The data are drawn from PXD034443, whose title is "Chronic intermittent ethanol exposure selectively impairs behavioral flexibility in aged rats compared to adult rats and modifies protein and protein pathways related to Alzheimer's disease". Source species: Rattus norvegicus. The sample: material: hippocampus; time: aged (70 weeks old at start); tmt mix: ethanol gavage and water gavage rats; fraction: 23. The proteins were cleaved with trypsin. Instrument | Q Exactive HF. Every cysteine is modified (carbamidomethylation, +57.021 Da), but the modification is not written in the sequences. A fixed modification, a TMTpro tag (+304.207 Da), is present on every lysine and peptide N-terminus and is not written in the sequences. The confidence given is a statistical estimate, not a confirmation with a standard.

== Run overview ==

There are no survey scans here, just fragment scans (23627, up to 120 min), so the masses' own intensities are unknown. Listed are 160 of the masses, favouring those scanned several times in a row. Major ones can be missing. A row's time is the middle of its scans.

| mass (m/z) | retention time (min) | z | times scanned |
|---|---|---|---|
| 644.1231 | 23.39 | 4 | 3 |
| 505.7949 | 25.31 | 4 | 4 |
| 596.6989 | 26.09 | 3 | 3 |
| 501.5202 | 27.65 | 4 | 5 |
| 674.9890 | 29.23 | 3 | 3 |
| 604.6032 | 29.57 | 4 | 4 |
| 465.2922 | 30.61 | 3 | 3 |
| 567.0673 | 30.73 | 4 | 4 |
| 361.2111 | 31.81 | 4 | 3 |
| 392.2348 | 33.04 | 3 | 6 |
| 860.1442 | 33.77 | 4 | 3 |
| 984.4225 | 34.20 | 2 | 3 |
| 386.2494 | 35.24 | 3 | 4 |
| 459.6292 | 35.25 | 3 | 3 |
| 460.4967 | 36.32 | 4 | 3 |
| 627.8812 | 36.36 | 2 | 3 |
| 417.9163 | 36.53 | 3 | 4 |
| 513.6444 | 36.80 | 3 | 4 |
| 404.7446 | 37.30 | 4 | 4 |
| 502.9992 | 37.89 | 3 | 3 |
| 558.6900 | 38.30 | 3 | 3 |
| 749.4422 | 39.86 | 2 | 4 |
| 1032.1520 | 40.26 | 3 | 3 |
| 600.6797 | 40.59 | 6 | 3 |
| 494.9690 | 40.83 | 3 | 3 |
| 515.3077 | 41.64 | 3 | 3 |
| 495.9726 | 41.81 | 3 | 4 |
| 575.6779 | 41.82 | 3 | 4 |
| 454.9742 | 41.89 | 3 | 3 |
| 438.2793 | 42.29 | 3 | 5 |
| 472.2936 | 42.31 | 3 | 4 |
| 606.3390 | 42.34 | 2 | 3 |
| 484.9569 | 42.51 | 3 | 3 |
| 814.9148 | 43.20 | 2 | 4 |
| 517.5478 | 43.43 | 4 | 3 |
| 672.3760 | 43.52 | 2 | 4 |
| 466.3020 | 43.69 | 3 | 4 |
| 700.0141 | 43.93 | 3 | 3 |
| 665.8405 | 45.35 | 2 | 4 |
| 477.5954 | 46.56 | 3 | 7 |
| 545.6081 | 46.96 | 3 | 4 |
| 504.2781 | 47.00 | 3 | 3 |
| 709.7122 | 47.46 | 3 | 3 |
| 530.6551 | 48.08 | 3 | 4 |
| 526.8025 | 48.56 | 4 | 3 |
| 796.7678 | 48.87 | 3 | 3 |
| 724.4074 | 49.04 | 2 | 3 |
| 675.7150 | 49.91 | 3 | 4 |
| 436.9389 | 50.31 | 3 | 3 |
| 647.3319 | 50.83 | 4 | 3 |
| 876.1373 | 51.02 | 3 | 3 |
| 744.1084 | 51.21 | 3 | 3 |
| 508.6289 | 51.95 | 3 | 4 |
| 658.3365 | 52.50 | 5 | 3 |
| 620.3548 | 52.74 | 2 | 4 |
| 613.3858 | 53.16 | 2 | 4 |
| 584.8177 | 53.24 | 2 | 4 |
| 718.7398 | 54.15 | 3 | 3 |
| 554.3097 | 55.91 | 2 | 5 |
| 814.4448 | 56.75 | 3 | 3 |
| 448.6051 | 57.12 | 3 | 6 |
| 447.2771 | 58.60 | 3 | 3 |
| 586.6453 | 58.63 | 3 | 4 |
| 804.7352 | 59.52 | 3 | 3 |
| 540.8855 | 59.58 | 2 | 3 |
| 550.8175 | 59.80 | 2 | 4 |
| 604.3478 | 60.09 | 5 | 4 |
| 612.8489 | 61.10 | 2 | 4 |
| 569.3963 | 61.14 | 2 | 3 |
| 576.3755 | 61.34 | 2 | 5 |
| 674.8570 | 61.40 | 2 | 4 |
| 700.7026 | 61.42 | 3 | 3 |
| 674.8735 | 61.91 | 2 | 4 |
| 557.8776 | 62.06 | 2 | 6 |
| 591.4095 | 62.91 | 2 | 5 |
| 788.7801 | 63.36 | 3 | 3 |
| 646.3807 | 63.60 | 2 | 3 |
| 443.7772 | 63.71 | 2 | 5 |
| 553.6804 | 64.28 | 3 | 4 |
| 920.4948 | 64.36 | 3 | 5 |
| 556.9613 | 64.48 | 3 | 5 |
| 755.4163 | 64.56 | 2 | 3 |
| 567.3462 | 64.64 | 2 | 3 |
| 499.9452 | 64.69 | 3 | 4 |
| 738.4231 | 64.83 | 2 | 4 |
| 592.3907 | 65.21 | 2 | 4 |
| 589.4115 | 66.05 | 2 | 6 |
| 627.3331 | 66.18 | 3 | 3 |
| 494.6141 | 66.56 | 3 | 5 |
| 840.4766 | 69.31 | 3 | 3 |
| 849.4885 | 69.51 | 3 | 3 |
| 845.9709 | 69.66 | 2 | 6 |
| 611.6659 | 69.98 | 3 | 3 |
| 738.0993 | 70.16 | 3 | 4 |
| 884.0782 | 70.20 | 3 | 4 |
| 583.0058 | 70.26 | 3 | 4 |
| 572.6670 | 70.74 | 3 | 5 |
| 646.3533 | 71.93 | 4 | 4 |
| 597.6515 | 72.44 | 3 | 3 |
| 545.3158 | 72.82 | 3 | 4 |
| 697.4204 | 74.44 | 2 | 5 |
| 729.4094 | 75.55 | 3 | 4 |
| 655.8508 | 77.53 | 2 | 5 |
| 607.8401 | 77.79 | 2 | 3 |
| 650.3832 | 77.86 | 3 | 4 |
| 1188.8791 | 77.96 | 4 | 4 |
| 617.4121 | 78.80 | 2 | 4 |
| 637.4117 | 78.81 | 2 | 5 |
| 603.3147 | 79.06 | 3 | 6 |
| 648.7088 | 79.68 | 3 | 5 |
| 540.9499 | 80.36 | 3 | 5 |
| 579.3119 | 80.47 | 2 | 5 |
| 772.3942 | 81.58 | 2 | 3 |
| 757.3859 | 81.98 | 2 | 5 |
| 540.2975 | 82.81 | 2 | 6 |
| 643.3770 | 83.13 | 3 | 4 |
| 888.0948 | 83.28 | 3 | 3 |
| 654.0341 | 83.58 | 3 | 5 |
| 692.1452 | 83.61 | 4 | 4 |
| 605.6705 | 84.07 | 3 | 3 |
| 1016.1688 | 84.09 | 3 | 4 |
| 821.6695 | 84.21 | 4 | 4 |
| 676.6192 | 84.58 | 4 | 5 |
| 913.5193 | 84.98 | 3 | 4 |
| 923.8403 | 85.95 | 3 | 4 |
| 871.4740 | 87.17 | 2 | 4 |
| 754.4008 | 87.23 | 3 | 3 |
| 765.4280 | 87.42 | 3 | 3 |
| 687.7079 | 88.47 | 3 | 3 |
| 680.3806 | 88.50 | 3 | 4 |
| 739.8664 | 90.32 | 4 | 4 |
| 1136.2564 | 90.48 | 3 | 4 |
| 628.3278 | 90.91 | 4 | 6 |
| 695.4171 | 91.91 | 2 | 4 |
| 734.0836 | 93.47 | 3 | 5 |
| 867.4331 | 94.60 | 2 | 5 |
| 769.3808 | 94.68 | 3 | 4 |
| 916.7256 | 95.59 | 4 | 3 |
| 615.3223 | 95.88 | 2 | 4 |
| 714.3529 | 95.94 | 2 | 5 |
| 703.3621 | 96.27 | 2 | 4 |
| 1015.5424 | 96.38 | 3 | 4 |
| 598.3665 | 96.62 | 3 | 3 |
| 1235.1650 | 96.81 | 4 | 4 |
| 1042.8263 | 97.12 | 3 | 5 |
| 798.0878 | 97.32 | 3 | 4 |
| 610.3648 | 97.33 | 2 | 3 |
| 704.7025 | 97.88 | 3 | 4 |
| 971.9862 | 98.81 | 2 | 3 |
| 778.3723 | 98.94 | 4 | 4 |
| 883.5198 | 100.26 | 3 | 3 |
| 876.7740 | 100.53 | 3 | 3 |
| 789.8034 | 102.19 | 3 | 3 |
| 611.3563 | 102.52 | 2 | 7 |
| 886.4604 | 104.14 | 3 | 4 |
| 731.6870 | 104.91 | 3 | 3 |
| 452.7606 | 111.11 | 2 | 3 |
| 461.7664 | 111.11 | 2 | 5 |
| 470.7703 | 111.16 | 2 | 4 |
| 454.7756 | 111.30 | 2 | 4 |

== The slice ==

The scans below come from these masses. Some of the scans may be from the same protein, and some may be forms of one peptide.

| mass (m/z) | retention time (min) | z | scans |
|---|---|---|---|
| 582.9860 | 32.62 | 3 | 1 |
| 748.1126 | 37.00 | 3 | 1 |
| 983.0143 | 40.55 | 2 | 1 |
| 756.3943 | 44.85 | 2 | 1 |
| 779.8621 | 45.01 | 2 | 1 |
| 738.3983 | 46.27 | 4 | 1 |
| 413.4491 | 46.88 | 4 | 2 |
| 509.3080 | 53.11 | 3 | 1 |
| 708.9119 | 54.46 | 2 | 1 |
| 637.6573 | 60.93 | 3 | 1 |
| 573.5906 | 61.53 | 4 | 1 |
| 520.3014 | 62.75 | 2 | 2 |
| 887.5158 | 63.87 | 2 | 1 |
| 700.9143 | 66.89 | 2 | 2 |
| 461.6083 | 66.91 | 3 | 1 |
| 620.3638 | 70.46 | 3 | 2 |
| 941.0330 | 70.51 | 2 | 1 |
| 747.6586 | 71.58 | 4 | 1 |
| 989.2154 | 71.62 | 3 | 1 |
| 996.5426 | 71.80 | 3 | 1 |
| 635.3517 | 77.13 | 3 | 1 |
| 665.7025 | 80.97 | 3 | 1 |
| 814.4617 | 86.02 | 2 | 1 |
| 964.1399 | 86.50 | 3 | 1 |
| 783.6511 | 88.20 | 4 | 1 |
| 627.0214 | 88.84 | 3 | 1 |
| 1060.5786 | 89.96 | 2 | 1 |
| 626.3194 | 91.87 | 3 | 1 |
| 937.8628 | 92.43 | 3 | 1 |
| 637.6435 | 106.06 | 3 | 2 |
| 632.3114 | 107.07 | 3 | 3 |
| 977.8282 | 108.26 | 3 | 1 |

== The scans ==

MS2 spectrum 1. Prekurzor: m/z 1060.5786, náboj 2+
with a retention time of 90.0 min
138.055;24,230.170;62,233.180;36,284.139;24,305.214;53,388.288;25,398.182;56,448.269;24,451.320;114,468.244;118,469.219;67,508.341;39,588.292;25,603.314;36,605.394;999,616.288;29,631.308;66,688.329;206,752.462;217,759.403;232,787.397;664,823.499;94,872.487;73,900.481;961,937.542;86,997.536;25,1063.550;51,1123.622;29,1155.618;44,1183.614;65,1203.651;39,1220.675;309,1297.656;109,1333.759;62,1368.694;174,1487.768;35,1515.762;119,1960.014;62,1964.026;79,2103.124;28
Peptide call: M[Dioxidation]YGVLPWNAFPGK
Estimated confidence: fairly confident
Peak labels: 451.320 y1 | 508.341 y2 | 605.394 y3 | 752.462 y4 | 823.499 y5 | 937.542 y6 | 1123.622 y7 | 1220.675 y8 | 1333.759 y9 | 468.244 b1 | 631.308 b2 | 688.329 b3 | 787.397 b4 | 900.481 b5 | 997.536 b6 | 1183.614 b7 | 1297.656 b8 | 1368.694 b9 | 1515.762 b10 | 1203.651 y8-NH3 | 603.314 a2 | 759.403 a4 | 872.487 a5 | 1155.618 a7 | 1487.768 a10 | 284.139 internal-PW | 398.182 internal-PWN | 469.219 internal-PWNA | 616.288 internal-PWNAF | 305.214 cleaved tag

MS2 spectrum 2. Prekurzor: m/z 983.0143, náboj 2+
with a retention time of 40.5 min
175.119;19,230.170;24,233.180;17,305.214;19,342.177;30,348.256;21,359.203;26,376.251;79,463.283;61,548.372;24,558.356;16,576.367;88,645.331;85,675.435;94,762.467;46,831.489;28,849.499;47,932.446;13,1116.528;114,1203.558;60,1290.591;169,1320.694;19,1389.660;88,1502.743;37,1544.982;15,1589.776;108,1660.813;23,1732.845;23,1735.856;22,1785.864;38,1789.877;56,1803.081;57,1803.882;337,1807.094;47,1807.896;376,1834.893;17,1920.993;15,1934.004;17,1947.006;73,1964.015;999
Peptide call: ASLVSSPSSAEGTQPSR
Estimated confidence: confident
Peak labels: 175.119 y1 | 359.203 y3 | 645.331 y6 | 932.446 y9 | 1116.528 y11 | 1203.558 y12 | 1290.591 y13 | 1389.660 y14 | 1502.743 y15 | 1589.776 y16 | 376.251 b1 | 463.283 b2 | 576.367 b3 | 675.435 b4 | 762.467 b5 | 849.499 b6 | 1320.694 b11 | 342.177 y3-NH3 | 558.356 b3-H2O | 831.489 b6-H2O | 348.256 a1 | 548.372 a3 | 305.214 cleaved tag

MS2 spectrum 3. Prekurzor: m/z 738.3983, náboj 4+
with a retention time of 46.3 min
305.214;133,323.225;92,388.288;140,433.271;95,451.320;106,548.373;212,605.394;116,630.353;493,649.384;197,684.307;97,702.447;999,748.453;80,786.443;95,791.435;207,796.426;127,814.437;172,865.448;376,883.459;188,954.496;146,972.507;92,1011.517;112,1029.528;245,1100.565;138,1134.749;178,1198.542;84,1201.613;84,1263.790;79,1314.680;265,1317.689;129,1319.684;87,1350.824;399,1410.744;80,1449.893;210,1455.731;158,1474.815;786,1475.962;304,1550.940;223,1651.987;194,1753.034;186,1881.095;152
Peptide call: QAS[Phospho]GPSSAGATTTVSEKPGPK
Estimated confidence: fairly confident
Close rivals: QASGPS[Phospho]SAGATTTVSEKPGPK [doubtful]
The site of the modification is ambiguous.
Peak labels (top candidate): 451.320 y1 | 548.373 y2 | 605.394 y3 | 702.447 y4 | 1134.749 y5 | 1263.790 y6 | 1350.824 y7 | 1449.893 y8 | 1550.940 y9 | 1651.987 y10 | 1753.034 y11 | 1881.095 y13 | 433.271 b1 | 1198.542 b10 | 630.353 b4-H3PO4 | 814.437 b6-H3PO4 | 972.507 b8-H3PO4 | 1029.528 b9-H3PO4 | 1100.565 b10-H3PO4 | 1201.613 b11-H3PO4 | 649.384 internal-SEK | 748.453 internal-VSEK | 305.214 cleaved tag

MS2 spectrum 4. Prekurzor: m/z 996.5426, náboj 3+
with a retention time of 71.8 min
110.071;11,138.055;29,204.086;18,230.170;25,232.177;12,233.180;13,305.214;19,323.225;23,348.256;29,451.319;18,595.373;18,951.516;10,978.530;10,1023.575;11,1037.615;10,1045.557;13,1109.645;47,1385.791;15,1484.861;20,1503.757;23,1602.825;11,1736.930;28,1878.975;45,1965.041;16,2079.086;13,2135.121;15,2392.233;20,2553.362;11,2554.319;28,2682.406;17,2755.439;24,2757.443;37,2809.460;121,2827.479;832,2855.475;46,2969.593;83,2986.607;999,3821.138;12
Peptide call: EKGADYLVTEVENGGSLGSK plus a sodium ion in place of a proton (+21.982 Da), site not determined
Estimated confidence: tentative
Peak labels: 451.319 y1 | 595.373 y3 | 1023.575 y8 | 1503.757 y12 | 1602.825 y13 | 1878.975 y15 | 1109.645 b5 | 1385.791 b7 | 1484.861 b8 | 1965.041 b12 | 2079.086 b13 | 305.214 cleaved tag

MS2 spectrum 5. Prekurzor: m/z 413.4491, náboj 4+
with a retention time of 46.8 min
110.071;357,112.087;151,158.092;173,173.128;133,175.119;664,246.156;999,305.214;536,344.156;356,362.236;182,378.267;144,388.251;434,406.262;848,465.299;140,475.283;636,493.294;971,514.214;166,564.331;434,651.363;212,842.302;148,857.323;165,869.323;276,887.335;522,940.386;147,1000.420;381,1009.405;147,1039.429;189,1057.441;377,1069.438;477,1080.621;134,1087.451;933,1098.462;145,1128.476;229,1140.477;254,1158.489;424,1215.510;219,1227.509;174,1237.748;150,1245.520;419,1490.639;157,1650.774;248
Peptide call: TSASIGSLCADAR with a calcium ion in place of two protons (+37.947 Da) (unlocalised)
Estimated confidence: fairly confident
Peak labels: 175.119 y1 | 246.156 y2 | 887.335 y8 | 1000.420 y9 | 1087.451 y10 | 1158.489 y11 | 1245.520 y12 | 406.262 b1 | 493.294 b2 | 564.331 b3 | 651.363 b4 | 158.092 y1-NH3 | 869.323 y8-H2O | 1069.438 y10-H2O | 1140.477 y11-H2O | 1227.509 y12-H2O | 475.283 b2-H2O | 378.267 a1 | 465.299 a2 | 1650.774 parent | 112.087 imm. R-NH3 | 305.214 cleaved tag

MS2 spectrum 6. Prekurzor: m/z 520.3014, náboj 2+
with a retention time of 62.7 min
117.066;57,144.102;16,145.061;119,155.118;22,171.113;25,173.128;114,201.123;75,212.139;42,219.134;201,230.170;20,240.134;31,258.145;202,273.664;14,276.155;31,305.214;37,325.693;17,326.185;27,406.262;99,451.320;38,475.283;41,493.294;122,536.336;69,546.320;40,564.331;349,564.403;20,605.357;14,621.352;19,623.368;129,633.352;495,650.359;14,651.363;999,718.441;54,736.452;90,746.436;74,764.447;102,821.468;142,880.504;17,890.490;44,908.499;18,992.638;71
Against scan 5, this peptide measures about 611.18 Da lighter. Shared peaks include that scan's b1, b2, b3 and b4. Moved by the same mass: that scan's y8 to 276.155 (y3 here).
Peptide call: TSASIGSL
Estimated confidence: confident
Peak labels: 219.134 y2 | 276.155 y3 | 406.262 b1 | 493.294 b2 | 564.331 b3 | 651.363 b4 | 764.447 b5 | 821.468 b6 | 908.499 b7 | 201.123 y2-H2O | 258.145 y3-H2O | 475.283 b2-H2O | 546.320 b3-H2O | 633.352 b4-H2O | 746.436 b5-H2O | 890.490 b7-H2O | 536.336 a3 | 623.368 a4 | 736.452 a5 | 880.504 a7 | 117.066 internal-GS-CO | 145.061 internal-GS | 171.113 internal-IG | 305.214 cleaved tag

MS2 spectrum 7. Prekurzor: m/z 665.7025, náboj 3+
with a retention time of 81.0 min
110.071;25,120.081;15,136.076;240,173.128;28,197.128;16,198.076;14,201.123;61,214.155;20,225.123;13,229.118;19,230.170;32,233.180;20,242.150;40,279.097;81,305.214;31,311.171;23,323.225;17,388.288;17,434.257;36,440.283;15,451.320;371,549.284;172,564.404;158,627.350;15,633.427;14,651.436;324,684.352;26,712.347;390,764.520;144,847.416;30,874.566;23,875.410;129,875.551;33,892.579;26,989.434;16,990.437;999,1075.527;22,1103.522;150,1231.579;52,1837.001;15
Peptide call: EDYYDIQLSIK
Estimated confidence: confident
Peak labels: 451.320 y1 | 564.404 y2 | 651.436 y3 | 764.520 y4 | 892.579 y5 | 434.257 b1 | 549.284 b2 | 712.347 b3 | 875.410 b4 | 990.437 b5 | 1103.522 b6 | 1231.579 b7 | 633.427 y3-H2O | 874.566 y5-H2O | 875.551 y5-NH3 | 684.352 a3 | 847.416 a4 | 1075.527 a6 | 173.128 internal-LS-CO | 201.123 internal-LS | 214.155 internal-IQ-CO | 229.118 internal-DI | 242.150 internal-IQ | 279.097 internal-DY | 136.076 imm. Y | 305.214 cleaved tag

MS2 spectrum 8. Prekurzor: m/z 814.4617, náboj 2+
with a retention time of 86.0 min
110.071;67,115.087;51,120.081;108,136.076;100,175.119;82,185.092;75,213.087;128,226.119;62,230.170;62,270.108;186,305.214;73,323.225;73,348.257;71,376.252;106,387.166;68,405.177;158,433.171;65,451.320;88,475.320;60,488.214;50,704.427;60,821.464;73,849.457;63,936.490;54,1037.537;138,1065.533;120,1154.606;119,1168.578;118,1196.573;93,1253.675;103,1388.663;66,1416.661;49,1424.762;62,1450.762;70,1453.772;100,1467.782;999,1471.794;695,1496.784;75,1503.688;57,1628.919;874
Peptide call: AVTQLGSMLFTR
Estimated confidence: fairly confident
Peak labels: 175.119 y1 | 376.252 b1 | 475.320 b2 | 704.427 b4 | 348.257 a1 | 120.081 imm. F | 305.214 cleaved tag

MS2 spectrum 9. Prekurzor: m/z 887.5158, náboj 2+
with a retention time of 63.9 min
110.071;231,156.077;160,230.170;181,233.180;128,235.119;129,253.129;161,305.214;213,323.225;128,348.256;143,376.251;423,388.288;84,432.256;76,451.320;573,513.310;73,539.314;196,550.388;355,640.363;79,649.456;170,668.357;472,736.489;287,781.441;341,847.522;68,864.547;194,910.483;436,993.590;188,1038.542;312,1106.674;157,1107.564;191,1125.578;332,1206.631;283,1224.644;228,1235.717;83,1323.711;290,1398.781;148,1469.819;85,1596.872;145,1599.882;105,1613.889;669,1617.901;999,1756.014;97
Peptide call: AYELEQSVVK
Estimated confidence: confident
Peak labels: 451.320 y1 | 550.388 y2 | 649.456 y3 | 736.489 y4 | 864.547 y5 | 993.590 y6 | 1106.674 y7 | 1235.717 y8 | 1398.781 y9 | 376.251 b1 | 539.314 b2 | 668.357 b3 | 781.441 b4 | 910.483 b5 | 1038.542 b6 | 1125.578 b7 | 1224.644 b8 | 1323.711 b9 | 847.522 y5-NH3 | 1107.564 b7-H2O | 1206.631 b8-H2O | 348.256 a1 | 640.363 a3 | 305.214 cleaved tag

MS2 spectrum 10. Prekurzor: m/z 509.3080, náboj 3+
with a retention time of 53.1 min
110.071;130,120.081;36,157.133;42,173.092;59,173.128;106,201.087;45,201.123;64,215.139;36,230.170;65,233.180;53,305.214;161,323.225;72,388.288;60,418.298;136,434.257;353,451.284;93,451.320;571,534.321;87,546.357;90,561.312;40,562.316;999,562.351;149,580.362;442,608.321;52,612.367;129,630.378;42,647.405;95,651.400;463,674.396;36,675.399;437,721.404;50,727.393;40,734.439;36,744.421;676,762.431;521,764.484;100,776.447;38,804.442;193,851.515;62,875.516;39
Peptide call: EQISLAEK
Estimated confidence: confident
Peak labels: 451.320 y1 | 580.362 y2 | 651.400 y3 | 764.484 y4 | 851.515 y5 | 434.257 b1 | 562.316 b2 | 675.399 b3 | 762.431 b4 | 875.516 b5 | 562.351 y2-H2O | 744.421 b4-H2O | 534.321 a2 | 647.405 a3 | 734.439 a4 | 173.092 internal-AE-CO | 173.128 internal-IS-CO | 201.087 internal-AE | 201.123 internal-IS | 305.214 cleaved tag

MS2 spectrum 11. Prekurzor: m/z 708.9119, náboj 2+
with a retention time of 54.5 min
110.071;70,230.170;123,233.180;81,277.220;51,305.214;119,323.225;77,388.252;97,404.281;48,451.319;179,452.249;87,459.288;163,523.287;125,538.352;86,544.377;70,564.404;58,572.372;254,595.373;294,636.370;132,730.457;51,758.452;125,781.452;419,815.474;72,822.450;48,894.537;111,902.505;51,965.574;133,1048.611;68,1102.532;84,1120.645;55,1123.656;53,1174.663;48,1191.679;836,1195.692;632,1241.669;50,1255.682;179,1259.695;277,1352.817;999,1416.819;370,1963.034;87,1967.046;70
Peptide call: M[Oxidation]AIWGSK
Estimated confidence: confident
Peak labels: 451.319 y1 | 538.352 y2 | 595.373 y3 | 781.452 y4 | 894.537 y5 | 965.574 y6 | 452.249 b1 | 523.287 b2 | 636.370 b3 | 822.450 b4 | 459.288 b2-CH4SO | 572.372 b3-CH4SO | 758.452 b4-CH4SO | 815.474 b5-CH4SO | 902.505 b6-CH4SO | 1416.819 parent | 305.214 cleaved tag

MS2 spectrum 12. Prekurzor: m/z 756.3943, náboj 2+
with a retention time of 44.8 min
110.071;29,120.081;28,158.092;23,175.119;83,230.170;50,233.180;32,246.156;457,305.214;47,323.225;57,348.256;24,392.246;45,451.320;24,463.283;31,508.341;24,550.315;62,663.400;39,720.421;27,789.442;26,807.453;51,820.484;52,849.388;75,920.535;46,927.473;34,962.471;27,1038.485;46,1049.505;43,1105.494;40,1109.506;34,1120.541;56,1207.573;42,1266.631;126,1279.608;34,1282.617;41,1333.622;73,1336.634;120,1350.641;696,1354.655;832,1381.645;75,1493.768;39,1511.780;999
Peptide call: SASIGSLCADAR
Estimated confidence: confident
Peak labels: 175.119 y1 | 246.156 y2 | 849.388 y8 | 962.471 y9 | 1049.505 y10 | 1120.541 y11 | 392.246 b1 | 463.283 b2 | 550.315 b3 | 663.400 b4 | 720.421 b5 | 807.453 b6 | 920.535 b7 | 1266.631 b10 | 158.092 y1-NH3 | 789.442 b6-H2O | 1511.780 parent | 305.214 cleaved tag

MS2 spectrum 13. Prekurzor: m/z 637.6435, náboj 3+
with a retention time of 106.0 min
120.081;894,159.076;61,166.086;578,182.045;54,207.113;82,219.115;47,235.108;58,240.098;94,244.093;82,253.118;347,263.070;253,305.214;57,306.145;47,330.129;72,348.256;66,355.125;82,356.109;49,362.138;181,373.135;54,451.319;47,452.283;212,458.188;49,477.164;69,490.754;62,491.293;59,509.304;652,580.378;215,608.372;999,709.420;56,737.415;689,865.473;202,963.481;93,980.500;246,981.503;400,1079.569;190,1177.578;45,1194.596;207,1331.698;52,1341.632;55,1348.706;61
Peptide call: FGVEQDVDM[Oxidation]VFASF
Estimated confidence: confident
Peak labels: 166.086 y1 | 253.118 y2 | 452.283 b1 | 509.304 b2 | 608.372 b3 | 737.415 b4 | 865.473 b5 | 980.500 b6 | 1079.569 b7 | 1194.596 b8 | 1341.632 b9 | 235.108 y2-H2O | 306.145 y3-H2O | 491.293 b2-H2O | 963.481 b6-NH3 | 1177.578 b8-NH3 | 580.378 a3 | 709.420 a4 | 159.076 internal-AS | 244.093 internal-QD | 263.070 internal-DM[Oxidation] | 330.129 internal-DVD | 355.125 internal-EQD-H2O | 362.138 internal-VDM[Oxidation] | 373.135 internal-EQD | 458.188 internal-QDVD | 477.164 internal-DVDM[Oxidation] | 120.081 imm. F | 305.214 cleaved tag

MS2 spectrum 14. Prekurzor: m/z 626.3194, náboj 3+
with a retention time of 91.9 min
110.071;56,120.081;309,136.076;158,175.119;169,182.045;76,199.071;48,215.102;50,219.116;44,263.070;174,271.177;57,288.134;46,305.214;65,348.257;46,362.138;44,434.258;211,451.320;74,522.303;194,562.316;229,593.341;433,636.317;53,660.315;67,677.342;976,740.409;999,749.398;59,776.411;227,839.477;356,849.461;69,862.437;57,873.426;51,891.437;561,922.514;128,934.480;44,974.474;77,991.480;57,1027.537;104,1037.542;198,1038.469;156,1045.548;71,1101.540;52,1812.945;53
Peptide call: EQDVDM[Oxidation]VFASFIR
Estimated confidence: confident
Peak labels: 175.119 y1 | 522.303 y4 | 593.341 y5 | 740.409 y6 | 839.477 y7 | 1101.540 y9 | 434.258 b1 | 562.316 b2 | 677.342 b3 | 776.411 b4 | 891.437 b5 | 1038.469 b6 | 271.177 y2-NH3 | 922.514 y8-CH4SO | 1037.542 y9-CH4SO | 660.315 b3-NH3 | 873.426 b5-H2O | 974.474 b6-CH4SO | 215.102 internal-DV | 263.070 internal-DM[Oxidation] | 362.138 internal-VDM[Oxidation] | 120.081 imm. F | 305.214 cleaved tag

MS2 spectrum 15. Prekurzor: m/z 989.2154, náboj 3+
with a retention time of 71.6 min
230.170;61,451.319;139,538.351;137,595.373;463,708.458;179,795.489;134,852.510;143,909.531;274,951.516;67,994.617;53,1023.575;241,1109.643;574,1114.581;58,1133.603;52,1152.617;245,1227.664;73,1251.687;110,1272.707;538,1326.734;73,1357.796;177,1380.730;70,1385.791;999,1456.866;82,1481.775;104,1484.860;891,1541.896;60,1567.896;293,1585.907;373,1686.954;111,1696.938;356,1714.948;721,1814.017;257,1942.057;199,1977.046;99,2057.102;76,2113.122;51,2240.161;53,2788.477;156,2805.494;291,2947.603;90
Peptide call: EKGADYLVTEVENGGSLGSK
Estimated confidence: confident
Peak labels: 451.319 y1 | 538.351 y2 | 595.373 y3 | 708.458 y4 | 795.489 y5 | 852.510 y6 | 909.531 y7 | 1023.575 y8 | 1152.617 y9 | 1251.687 y10 | 1380.730 y11 | 1481.775 y12 | 994.617 b4 | 1109.643 b5 | 1272.707 b6 | 1385.791 b7 | 1484.860 b8 | 1585.907 b9 | 1714.948 b10 | 1814.017 b11 | 2057.102 b13 | 1567.896 b9-H2O | 1696.938 b10-H2O | 2240.161 b16-H2O | 1357.796 a7 | 1456.866 a8 | 1686.954 a10

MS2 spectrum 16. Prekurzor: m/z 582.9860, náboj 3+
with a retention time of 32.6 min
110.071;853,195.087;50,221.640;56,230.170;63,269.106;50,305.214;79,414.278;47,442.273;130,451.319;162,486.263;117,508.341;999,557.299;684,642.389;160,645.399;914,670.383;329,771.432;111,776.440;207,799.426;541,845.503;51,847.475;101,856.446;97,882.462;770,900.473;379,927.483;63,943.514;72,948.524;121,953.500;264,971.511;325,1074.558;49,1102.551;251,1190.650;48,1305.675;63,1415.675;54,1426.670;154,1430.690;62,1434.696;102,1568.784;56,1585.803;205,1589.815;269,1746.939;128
Peptide call: HDLETAMHGK
Estimated confidence: confident
Peak labels: 451.319 y1 | 508.341 y2 | 645.399 y3 | 776.440 y4 | 847.475 y5 | 948.524 y6 | 1190.650 y8 | 1305.675 y9 | 442.273 b1 | 221.640 b1++ | 557.299 b2 | 670.383 b3 | 799.426 b4 | 900.473 b5 | 971.511 b6 | 486.263 b6++ | 1102.551 b7 | 882.462 b5-H2O | 953.500 b6-H2O | 414.278 a1 | 642.389 a3 | 771.432 a4 | 943.514 a6 | 1074.558 a7 | 1746.939 parent | 195.087 internal-HG | 269.106 internal-MH | 110.071 imm. H | 305.214 cleaved tag

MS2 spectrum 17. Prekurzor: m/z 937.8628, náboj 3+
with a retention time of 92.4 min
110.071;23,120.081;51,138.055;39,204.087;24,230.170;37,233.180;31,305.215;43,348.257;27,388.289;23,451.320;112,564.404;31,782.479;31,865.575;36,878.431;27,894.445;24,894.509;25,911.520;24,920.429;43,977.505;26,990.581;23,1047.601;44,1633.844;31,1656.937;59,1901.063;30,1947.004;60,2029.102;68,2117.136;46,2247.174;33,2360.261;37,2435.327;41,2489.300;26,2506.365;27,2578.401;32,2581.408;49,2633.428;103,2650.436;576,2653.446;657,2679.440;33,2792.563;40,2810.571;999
Peptide call: unknown

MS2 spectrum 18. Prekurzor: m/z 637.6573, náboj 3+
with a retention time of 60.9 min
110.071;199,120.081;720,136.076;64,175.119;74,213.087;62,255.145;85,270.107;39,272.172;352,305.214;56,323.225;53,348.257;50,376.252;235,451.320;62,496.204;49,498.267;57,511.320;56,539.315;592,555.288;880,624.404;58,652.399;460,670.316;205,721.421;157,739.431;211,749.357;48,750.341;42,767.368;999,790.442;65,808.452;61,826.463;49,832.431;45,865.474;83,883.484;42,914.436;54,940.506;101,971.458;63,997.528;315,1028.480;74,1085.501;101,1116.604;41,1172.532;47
Peptide call: AYLSSGGGFPDGPEPR
Estimated confidence: confident
Peak labels: 175.119 y1 | 272.172 y2 | 498.267 y4 | 555.288 y5 | 670.316 y6 | 767.368 y7 | 914.436 y8 | 971.458 y9 | 1028.480 y10 | 1085.501 y11 | 1172.532 y12 | 376.252 b1 | 539.315 b2 | 652.399 b3 | 739.431 b4 | 826.463 b5 | 883.484 b6 | 940.506 b7 | 997.528 b8 | 255.145 y2-NH3 | 749.357 y7-H2O | 750.341 y7-NH3 | 721.421 b4-H2O | 808.452 b5-H2O | 865.474 b6-H2O | 348.257 a1 | 511.320 a2 | 624.404 a3 | 213.087 internal-PD | 270.107 internal-PDG | 496.204 internal-PDGPE | 120.081 imm. F | 136.076 imm. Y | 305.214 cleaved tag

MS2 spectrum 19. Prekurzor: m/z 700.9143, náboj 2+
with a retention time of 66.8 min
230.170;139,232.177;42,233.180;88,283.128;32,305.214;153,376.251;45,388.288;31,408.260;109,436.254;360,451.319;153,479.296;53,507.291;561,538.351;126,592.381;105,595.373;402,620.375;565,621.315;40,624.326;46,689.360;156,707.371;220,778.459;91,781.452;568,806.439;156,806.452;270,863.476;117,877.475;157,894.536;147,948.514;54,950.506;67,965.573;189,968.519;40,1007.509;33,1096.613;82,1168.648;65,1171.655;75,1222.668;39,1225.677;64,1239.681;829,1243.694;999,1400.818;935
Against scan 11, the neutral mass is about 16.00 Da lighter. Shared peaks include scan 11's y1, y2, y3, y4, y5 and y6. Shifted by that mass: scan 11's b1 to 436.254, b2 to 507.291, b3 to 620.375, b4 to 806.452.
Peptide call: MAIWGSK
Estimated confidence: confident
Peak labels: 451.319 y1 | 538.351 y2 | 595.373 y3 | 781.452 y4 | 894.536 y5 | 965.573 y6 | 436.254 b1 | 507.291 b2 | 620.375 b3 | 806.452 b4 | 863.476 b5 | 950.506 b6 | 408.260 a1 | 479.296 a2 | 592.381 a3 | 778.459 a4 | 1400.818 parent | 305.214 cleaved tag

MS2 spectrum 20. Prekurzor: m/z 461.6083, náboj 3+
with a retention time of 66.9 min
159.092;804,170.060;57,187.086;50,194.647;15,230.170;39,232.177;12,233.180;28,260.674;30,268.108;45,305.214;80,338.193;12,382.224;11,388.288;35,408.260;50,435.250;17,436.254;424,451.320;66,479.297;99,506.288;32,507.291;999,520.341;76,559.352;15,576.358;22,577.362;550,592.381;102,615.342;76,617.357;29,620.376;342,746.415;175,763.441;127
Compared with scan 19, this peptide measures about 18.01 Da lighter. Shared peaks include that scan's b1, b2, b3 and y1. Moved by the same mass: that scan's y2 to 520.341, y3 to 577.362, y4 to 763.441.
Peptide call: MAIWGS[Dehydrated]K
Estimated confidence: fairly confident
Peak labels: 451.320 y1 | 520.341 y2 | 260.674 y2++ | 577.362 y3 | 763.441 y4 | 382.224 y4++ | 436.254 b1 | 507.291 b2 | 620.376 b3 | 559.352 y3-H2O | 746.415 y4-NH3 | 408.260 a1 | 479.297 a2 | 592.381 a3 | 159.092 imm. W | 305.214 cleaved tag

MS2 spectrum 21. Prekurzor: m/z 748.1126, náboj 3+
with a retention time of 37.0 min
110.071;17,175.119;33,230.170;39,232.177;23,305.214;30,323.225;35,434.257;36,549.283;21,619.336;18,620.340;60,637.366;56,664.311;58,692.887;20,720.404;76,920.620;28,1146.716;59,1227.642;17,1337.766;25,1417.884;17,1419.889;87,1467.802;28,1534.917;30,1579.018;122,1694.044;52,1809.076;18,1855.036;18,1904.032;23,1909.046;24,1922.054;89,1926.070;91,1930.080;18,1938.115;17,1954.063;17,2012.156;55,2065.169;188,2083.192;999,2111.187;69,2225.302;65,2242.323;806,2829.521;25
Peptide call: EDDKPETVIKR
Estimated confidence: fairly confident
Peak labels: 175.119 y1 | 920.620 y5 | 1146.716 y7 | 1579.018 y8 | 1694.044 y9 | 1809.076 y10 | 434.257 b1 | 549.283 b2 | 664.311 b3 | 2242.323 parent | 305.214 cleaved tag

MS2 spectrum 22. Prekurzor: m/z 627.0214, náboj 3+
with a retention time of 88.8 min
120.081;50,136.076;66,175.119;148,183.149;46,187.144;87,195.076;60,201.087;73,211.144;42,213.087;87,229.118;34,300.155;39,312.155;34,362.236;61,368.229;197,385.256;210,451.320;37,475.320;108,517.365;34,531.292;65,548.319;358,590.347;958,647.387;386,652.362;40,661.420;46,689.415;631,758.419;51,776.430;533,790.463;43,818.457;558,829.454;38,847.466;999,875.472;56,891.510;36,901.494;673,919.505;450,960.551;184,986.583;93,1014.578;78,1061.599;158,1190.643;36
Peptide call: GIDVETIAEVYPIR
Estimated confidence: confident
Peak labels: 175.119 y1 | 385.256 y3 | 548.319 y4 | 647.387 y5 | 776.430 y6 | 847.466 y7 | 960.551 y8 | 1061.599 y9 | 1190.643 y10 | 362.236 b1 | 475.320 b2 | 590.347 b3 | 689.415 b4 | 818.457 b5 | 919.505 b6 | 368.229 y3-NH3 | 531.292 y4-NH3 | 758.419 y6-H2O | 829.454 y7-H2O | 901.494 b6-H2O | 1014.578 b7-H2O | 661.420 a4 | 790.463 a5 | 891.510 a6 | 183.149 internal-PI-CO | 201.087 internal-AE | 211.144 internal-PI | 229.118 internal-ID | 300.155 internal-AEV | 136.076 imm. Y

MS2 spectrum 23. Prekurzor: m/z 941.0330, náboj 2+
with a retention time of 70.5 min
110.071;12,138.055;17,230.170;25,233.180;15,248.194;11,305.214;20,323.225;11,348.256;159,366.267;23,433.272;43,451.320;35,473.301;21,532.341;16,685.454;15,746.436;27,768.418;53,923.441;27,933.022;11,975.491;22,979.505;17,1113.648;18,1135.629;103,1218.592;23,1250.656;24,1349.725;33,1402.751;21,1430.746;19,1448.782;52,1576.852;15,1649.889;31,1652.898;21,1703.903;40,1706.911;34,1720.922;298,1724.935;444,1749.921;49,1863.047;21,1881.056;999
Peptide call: QVVDSAYEVIK and a sodium ion in place of a proton (+21.982 Da), position not fixed by the fragments
Estimated confidence: tentative
Peak labels: 451.320 y1 | 1135.629 y7 | 1250.656 y8 | 1349.725 y9 | 1448.782 y10 | 433.272 b1 | 532.341 b2 | 746.436 b4 | 1218.592 b8 | 1430.746 b10 | 1402.751 a10 | 1881.056 parent | 305.214 cleaved tag

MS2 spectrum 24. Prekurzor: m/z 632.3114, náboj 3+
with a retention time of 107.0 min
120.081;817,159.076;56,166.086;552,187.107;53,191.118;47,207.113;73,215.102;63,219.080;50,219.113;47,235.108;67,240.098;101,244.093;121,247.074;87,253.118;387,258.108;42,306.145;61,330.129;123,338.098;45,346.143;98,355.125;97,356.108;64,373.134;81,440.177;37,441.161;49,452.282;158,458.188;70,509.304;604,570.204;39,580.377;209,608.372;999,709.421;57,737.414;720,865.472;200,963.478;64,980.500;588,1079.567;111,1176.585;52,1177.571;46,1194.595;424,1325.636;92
Compared with scan 13, the neutral mass is about 16.00 Da lighter. Shared peaks include scan 13's b3, b4, b5, b6, b7, b8, y1 and y2. Shifted by that mass: that scan's b9 to 1325.636.
Peptide call: FGVEQDVDMVFASF
Estimated confidence: confident
Peak labels: 166.086 y1 | 253.118 y2 | 452.282 b1 | 509.304 b2 | 608.372 b3 | 737.414 b4 | 865.472 b5 | 980.500 b6 | 1079.567 b7 | 1194.595 b8 | 1325.636 b9 | 235.108 y2-H2O | 306.145 y3-H2O | 963.478 b6-NH3 | 1176.585 b8-H2O | 1177.571 b8-NH3 | 580.377 a3 | 709.421 a4 | 159.076 internal-AS | 187.107 internal-DV-CO | 191.118 internal-FA-CO | 215.102 internal-DV | 219.080 internal-DM-CO | 219.113 internal-FA | 240.098 internal-EQ-H2O | 244.093 internal-QD | 247.074 internal-DM | 258.108 internal-EQ | 330.129 internal-DVD | 346.143 internal-VDM | 355.125 internal-EQD-H2O | 373.134 internal-EQD | 458.188 internal-QDVD | 120.081 imm. F

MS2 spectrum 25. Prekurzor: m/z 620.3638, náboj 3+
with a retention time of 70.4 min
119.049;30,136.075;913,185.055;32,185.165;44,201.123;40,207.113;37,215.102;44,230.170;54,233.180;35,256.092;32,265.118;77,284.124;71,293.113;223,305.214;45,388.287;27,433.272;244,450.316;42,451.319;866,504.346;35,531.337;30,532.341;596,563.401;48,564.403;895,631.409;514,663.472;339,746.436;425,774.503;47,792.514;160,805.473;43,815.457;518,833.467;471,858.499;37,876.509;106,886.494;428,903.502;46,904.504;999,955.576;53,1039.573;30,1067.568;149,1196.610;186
Peptide call: QVVDSAYEVIK
Estimated confidence: confident
Peak labels: 451.319 y1 | 564.403 y2 | 663.472 y3 | 792.514 y4 | 955.576 y5 | 433.272 b1 | 532.341 b2 | 631.409 b3 | 746.436 b4 | 833.467 b5 | 904.504 b6 | 1067.568 b7 | 1196.610 b8 | 774.503 y4-H2O | 815.457 b5-H2O | 886.494 b6-H2O | 504.346 a2 | 805.473 a5 | 876.509 a6 | 1039.573 a7 | 215.102 internal-VD | 265.118 internal-YE-CO | 293.113 internal-YE | 136.075 imm. Y | 305.214 cleaved tag

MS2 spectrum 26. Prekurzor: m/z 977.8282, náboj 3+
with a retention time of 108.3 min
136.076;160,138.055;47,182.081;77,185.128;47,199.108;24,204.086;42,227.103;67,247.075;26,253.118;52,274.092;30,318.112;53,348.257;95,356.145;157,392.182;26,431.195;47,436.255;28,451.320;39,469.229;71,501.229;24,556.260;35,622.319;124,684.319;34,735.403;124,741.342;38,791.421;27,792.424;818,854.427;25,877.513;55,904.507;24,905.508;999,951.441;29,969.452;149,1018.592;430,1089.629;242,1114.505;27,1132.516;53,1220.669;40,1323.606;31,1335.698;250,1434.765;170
Peptide call: MGELGLLAMDVPEELSGAGLDYLAY
Estimated confidence: confident
Peak labels: 182.081 y1 | 253.118 y2 | 436.255 b1 | 622.319 b3 | 735.403 b4 | 792.424 b5 | 905.508 b6 | 1018.592 b7 | 1089.629 b8 | 1220.669 b9 | 1335.698 b10 | 1434.765 b11 | 877.513 a6 | 185.128 internal-LA | 199.108 internal-PE-CO | 227.103 internal-PE | 247.075 internal-MD | 318.112 internal-AMD | 356.145 internal-PEE | 392.182 internal-LDY | 431.195 internal-LAMD | 469.229 internal-PEEL | 556.260 internal-PEELS | 136.076 imm. Y

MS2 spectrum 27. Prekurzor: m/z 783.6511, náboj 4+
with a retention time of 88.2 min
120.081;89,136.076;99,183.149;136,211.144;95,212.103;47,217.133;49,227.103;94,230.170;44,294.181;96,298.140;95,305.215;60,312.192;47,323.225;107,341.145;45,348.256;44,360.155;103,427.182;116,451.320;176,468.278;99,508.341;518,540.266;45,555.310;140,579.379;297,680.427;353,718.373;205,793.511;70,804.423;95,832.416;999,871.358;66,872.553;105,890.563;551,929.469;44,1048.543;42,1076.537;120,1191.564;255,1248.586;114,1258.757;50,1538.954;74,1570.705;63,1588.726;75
Peptide call: YSYNPFDGPNENPEAELPLTAGK
Estimated confidence: confident
Peak labels: 451.320 y1 | 508.341 y2 | 579.379 y3 | 680.427 y4 | 793.511 y5 | 890.563 y6 | 468.278 b1 | 555.310 b2 | 718.373 b3 | 832.416 b4 | 929.469 b5 | 1076.537 b6 | 1191.564 b7 | 1248.586 b8 | 1588.726 b11 | 872.553 y6-H2O | 1570.705 b11-H2O | 804.423 a4 | 1048.543 a6 | 183.149 internal-LP-CO | 211.144 internal-LP | 212.103 internal-NP | 227.103 internal-PE | 294.181 internal-PLT-H2O | 298.140 internal-PEA | 312.192 internal-PLT | 341.145 internal-PNE | 360.155 internal-PFD | 427.182 internal-PEAE | 540.266 internal-PEAEL | 120.081 imm. F | 136.076 imm. Y | 305.215 cleaved tag

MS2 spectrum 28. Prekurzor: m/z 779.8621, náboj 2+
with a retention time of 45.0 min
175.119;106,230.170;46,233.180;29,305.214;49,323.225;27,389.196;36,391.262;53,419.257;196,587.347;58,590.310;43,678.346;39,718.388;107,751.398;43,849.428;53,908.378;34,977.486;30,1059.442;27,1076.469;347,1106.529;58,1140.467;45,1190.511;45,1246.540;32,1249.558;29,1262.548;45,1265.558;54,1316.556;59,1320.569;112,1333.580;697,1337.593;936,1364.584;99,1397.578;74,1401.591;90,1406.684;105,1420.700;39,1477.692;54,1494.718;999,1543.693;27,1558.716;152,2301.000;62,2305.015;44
Peptide call: NPAMMQEM[Oxidation]MR
Estimated confidence: tentative
Close rivals: NPAMMQEMM[Oxidation]R [tentative]
The site of the modification is ambiguous.
Peak labels (top candidate): 175.119 y1 | 1140.467 y9 | 419.257 b1 | 587.347 b3 | 718.388 b4 | 849.428 b5 | 977.486 b6 | 1106.529 b7 | 389.196 y3-CH4SO | 908.378 y7-CH4SO | 1076.469 y9-CH4SO | 391.262 a1 | 1558.716 parent | 305.214 cleaved tag

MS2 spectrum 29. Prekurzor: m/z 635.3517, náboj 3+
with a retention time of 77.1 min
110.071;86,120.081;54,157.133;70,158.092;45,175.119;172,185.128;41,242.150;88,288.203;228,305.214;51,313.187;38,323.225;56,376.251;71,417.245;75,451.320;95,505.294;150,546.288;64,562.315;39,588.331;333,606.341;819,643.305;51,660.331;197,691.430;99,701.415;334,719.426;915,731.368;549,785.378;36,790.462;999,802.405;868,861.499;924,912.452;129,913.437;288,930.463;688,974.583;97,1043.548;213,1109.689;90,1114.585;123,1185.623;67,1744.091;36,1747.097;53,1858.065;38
Peptide call: AETLAALQAANEELR
Estimated confidence: confident
Peak labels: 175.119 y1 | 288.203 y2 | 417.245 y3 | 546.288 y4 | 660.331 y5 | 731.368 y6 | 802.405 y7 | 930.463 y8 | 1043.548 y9 | 1114.585 y10 | 1185.623 y11 | 376.251 b1 | 505.294 b2 | 606.341 b3 | 719.426 b4 | 790.462 b5 | 861.499 b6 | 974.583 b7 | 158.092 y1-NH3 | 643.305 y5-NH3 | 785.378 y7-NH3 | 912.452 y8-H2O | 913.437 y8-NH3 | 588.331 b3-H2O | 701.415 b4-H2O | 691.430 a4 | 157.133 internal-LA-CO | 185.128 internal-LA | 242.150 internal-LQ | 313.187 internal-ALQ | 305.214 cleaved tag

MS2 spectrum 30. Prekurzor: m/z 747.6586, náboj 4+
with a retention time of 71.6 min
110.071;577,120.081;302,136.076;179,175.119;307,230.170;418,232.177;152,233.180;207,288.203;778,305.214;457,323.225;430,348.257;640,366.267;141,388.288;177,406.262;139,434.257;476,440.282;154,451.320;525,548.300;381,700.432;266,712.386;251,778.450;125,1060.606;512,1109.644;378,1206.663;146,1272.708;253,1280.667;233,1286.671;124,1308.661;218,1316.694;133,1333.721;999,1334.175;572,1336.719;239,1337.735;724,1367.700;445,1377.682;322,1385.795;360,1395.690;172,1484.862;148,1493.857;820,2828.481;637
Peptide call: EKGADYLVTEVENGGSLGSK, carrying a sodium ion in place of a proton (+21.982 Da) at an undetermined site
Estimated confidence: tentative
Peak labels: 451.320 y1 | 434.257 b1 | 1109.644 b5 | 1272.708 b6 | 1385.795 b7 | 1484.862 b8 | 406.262 a1 | 136.076 imm. Y | 305.214 cleaved tag

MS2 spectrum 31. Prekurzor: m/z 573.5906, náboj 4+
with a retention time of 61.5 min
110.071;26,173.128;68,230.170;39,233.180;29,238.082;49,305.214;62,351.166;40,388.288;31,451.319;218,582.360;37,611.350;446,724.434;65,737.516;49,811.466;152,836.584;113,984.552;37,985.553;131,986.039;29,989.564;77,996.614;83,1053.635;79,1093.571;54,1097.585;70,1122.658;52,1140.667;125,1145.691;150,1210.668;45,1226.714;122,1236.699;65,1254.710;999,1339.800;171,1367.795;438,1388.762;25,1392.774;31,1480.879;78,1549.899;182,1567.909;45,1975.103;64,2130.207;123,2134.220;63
Peptide call: KVCGSNLLSICK
Estimated confidence: confident
Peak labels: 451.319 y1 | 611.350 y2 | 724.434 y3 | 811.466 y4 | 737.516 b1 | 836.584 b2 | 996.614 b3 | 1053.635 b4 | 1140.667 b5 | 1254.710 b6 | 1367.795 b7 | 1480.879 b8 | 1567.909 b9 | 1122.658 b5-H2O | 1236.699 b6-H2O | 1549.899 b9-H2O | 1226.714 a6 | 1339.800 a7 | 305.214 cleaved tag

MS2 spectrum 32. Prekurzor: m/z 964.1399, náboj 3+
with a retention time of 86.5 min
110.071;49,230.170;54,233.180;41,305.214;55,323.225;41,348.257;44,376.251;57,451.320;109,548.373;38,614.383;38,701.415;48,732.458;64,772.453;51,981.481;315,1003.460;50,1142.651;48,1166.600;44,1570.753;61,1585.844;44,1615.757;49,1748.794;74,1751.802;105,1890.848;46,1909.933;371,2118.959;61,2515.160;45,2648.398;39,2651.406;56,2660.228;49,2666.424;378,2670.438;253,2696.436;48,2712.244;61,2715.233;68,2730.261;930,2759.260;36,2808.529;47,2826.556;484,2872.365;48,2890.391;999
Peptide call: ASSQSTDPLEAMAMGSVEASYK with a sodium ion in place of a proton (+21.982 Da); the site is not settled
Estimated confidence: tentative
Peak labels: 451.320 y1 | 614.383 y2 | 701.415 y3 | 772.453 y4 | 1909.933 y15 | 2515.160 y21 | 376.251 b1 | 981.481 b7 | 1615.757 b13 | 1890.848 b16 | 2118.959 b18 | 348.257 a1 | 2890.391 parent | 305.214 cleaved tag

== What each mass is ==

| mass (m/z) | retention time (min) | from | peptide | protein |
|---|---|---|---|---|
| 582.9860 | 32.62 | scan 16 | HDLETAMHGK | Clip2 |
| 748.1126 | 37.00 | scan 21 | EDDKPETVIKR | Ak3 |
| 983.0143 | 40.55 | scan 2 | ASLVSSPSSAEGTQPSR | Ubqln1 |
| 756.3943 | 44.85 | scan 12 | SASIGSLCADAR | Plp1 |
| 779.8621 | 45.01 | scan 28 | NPAMMQEM[Oxidation]MR (site uncertain) | Ubqln1 |
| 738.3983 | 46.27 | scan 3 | QAS[Phospho]GPSSAGATTTVSEKPGPK (site uncertain) | Clip2 |
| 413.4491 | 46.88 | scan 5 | TSASIGSLCADAR, carrying a calcium ion in place of two protons (+37.947 Da) at an undetermined site | Plp1 |
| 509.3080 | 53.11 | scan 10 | EQISLAEK | Clip2 |
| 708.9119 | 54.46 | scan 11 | M[Oxidation]AIWGSK | Gstm7 |
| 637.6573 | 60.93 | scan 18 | AYLSSGGGFPDGPEPR | Arvcf |
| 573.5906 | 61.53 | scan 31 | KVCGSNLLSICK | Plp1 |
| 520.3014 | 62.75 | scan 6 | TSASIGSL | Plp1 |
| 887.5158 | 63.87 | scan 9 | AYELEQSVVK | Phka1 |
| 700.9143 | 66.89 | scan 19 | MAIWGSK | Gstm7 |
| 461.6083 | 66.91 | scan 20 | MAIWGS[Dehydrated]K | Gstm7 |
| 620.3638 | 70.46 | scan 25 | QVVDSAYEVIK | Ldha |
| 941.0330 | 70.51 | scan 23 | QVVDSAYEVIK and a sodium ion in place of a proton (+21.982 Da), position not fixed by the fragments (only a guess) | Ldha, if the peptide is right |
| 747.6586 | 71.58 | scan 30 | EKGADYLVTEVENGGSLGSK with a sodium ion in place of a proton (+21.982 Da); the site is not settled (only a guess) | Pkm, if the peptide is right |
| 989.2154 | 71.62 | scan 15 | EKGADYLVTEVENGGSLGSK | Pkm |
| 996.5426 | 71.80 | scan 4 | EKGADYLVTEVENGGSLGSK with a sodium ion in place of a proton (+21.982 Da); the site is not settled (only a guess) | Pkm, if the peptide is right |
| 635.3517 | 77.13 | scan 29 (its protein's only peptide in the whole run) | AETLAALQAANEELR | Jakmip3 (rests on one peptide) |
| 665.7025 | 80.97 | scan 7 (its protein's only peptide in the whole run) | EDYYDIQLSIK | Usp7 (rests on one peptide) |
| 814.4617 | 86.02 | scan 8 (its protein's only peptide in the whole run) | AVTQLGSMLFTR | Sepsecs (rests on one peptide) |
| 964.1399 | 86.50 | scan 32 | ASSQSTDPLEAMAMGSVEASYK plus a sodium ion in place of a proton (+21.982 Da), site not determined (only a guess) | Pkm, if the peptide is right |
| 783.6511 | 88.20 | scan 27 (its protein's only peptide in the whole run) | YSYNPFDGPNENPEAELPLTAGK | Rimbp2 (rests on one peptide) |
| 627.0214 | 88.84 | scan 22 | GIDVETIAEVYPIR | Phka1 |
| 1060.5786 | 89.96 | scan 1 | M[Dioxidation]YGVLPWNAFPGK | Plp1 |
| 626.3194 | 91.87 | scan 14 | EQDVDM[Oxidation]VFASFIR | Pkm |
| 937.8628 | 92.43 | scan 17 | unassigned | - |
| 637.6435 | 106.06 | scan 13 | FGVEQDVDM[Oxidation]VFASF | Pkm |
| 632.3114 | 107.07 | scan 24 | FGVEQDVDMVFASF | Pkm |
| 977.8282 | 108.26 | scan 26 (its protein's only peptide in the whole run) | MGELGLLAMDVPEELSGAGLDYLAY | Acads (rests on one peptide) |

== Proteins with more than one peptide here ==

- Scans 1, 5, 6, 12 and 31: 5 peptides of Myelin proteolipid protein (Plp1, P60203). These scans cover residues 193-229 of its 277 residues.
- Scans 2 and 28: 2 peptides of Ubiquilin 1, isoform CRA_b (Ubqln1, A6KAL1). These scans cover residues 235-244 and 288-304 of its 554 residues.
- Scans 3, 10 and 16: 3 peptides of CAP-Gly domain-containing linker protein 2 (Clip2, O55156). These scans cover residues 48-68, 672-681 and 754-761 of its 1046 residues.
- Scans 9 and 22: 2 peptides of Phosphorylase b kinase regulatory subunit alpha, skeletal muscle isoform (Phka1, Q64649). These scans cover residues 75-84 and 460-473 of its 1242 residues.
- Scans 13, 14, 15 and 24: 3 peptides of Pyruvate kinase PKM (Pkm, P11980). These scans cover residues 187-206 and 231-246 of its 531 residues. Scans 4, 30 and 32 may belong here too.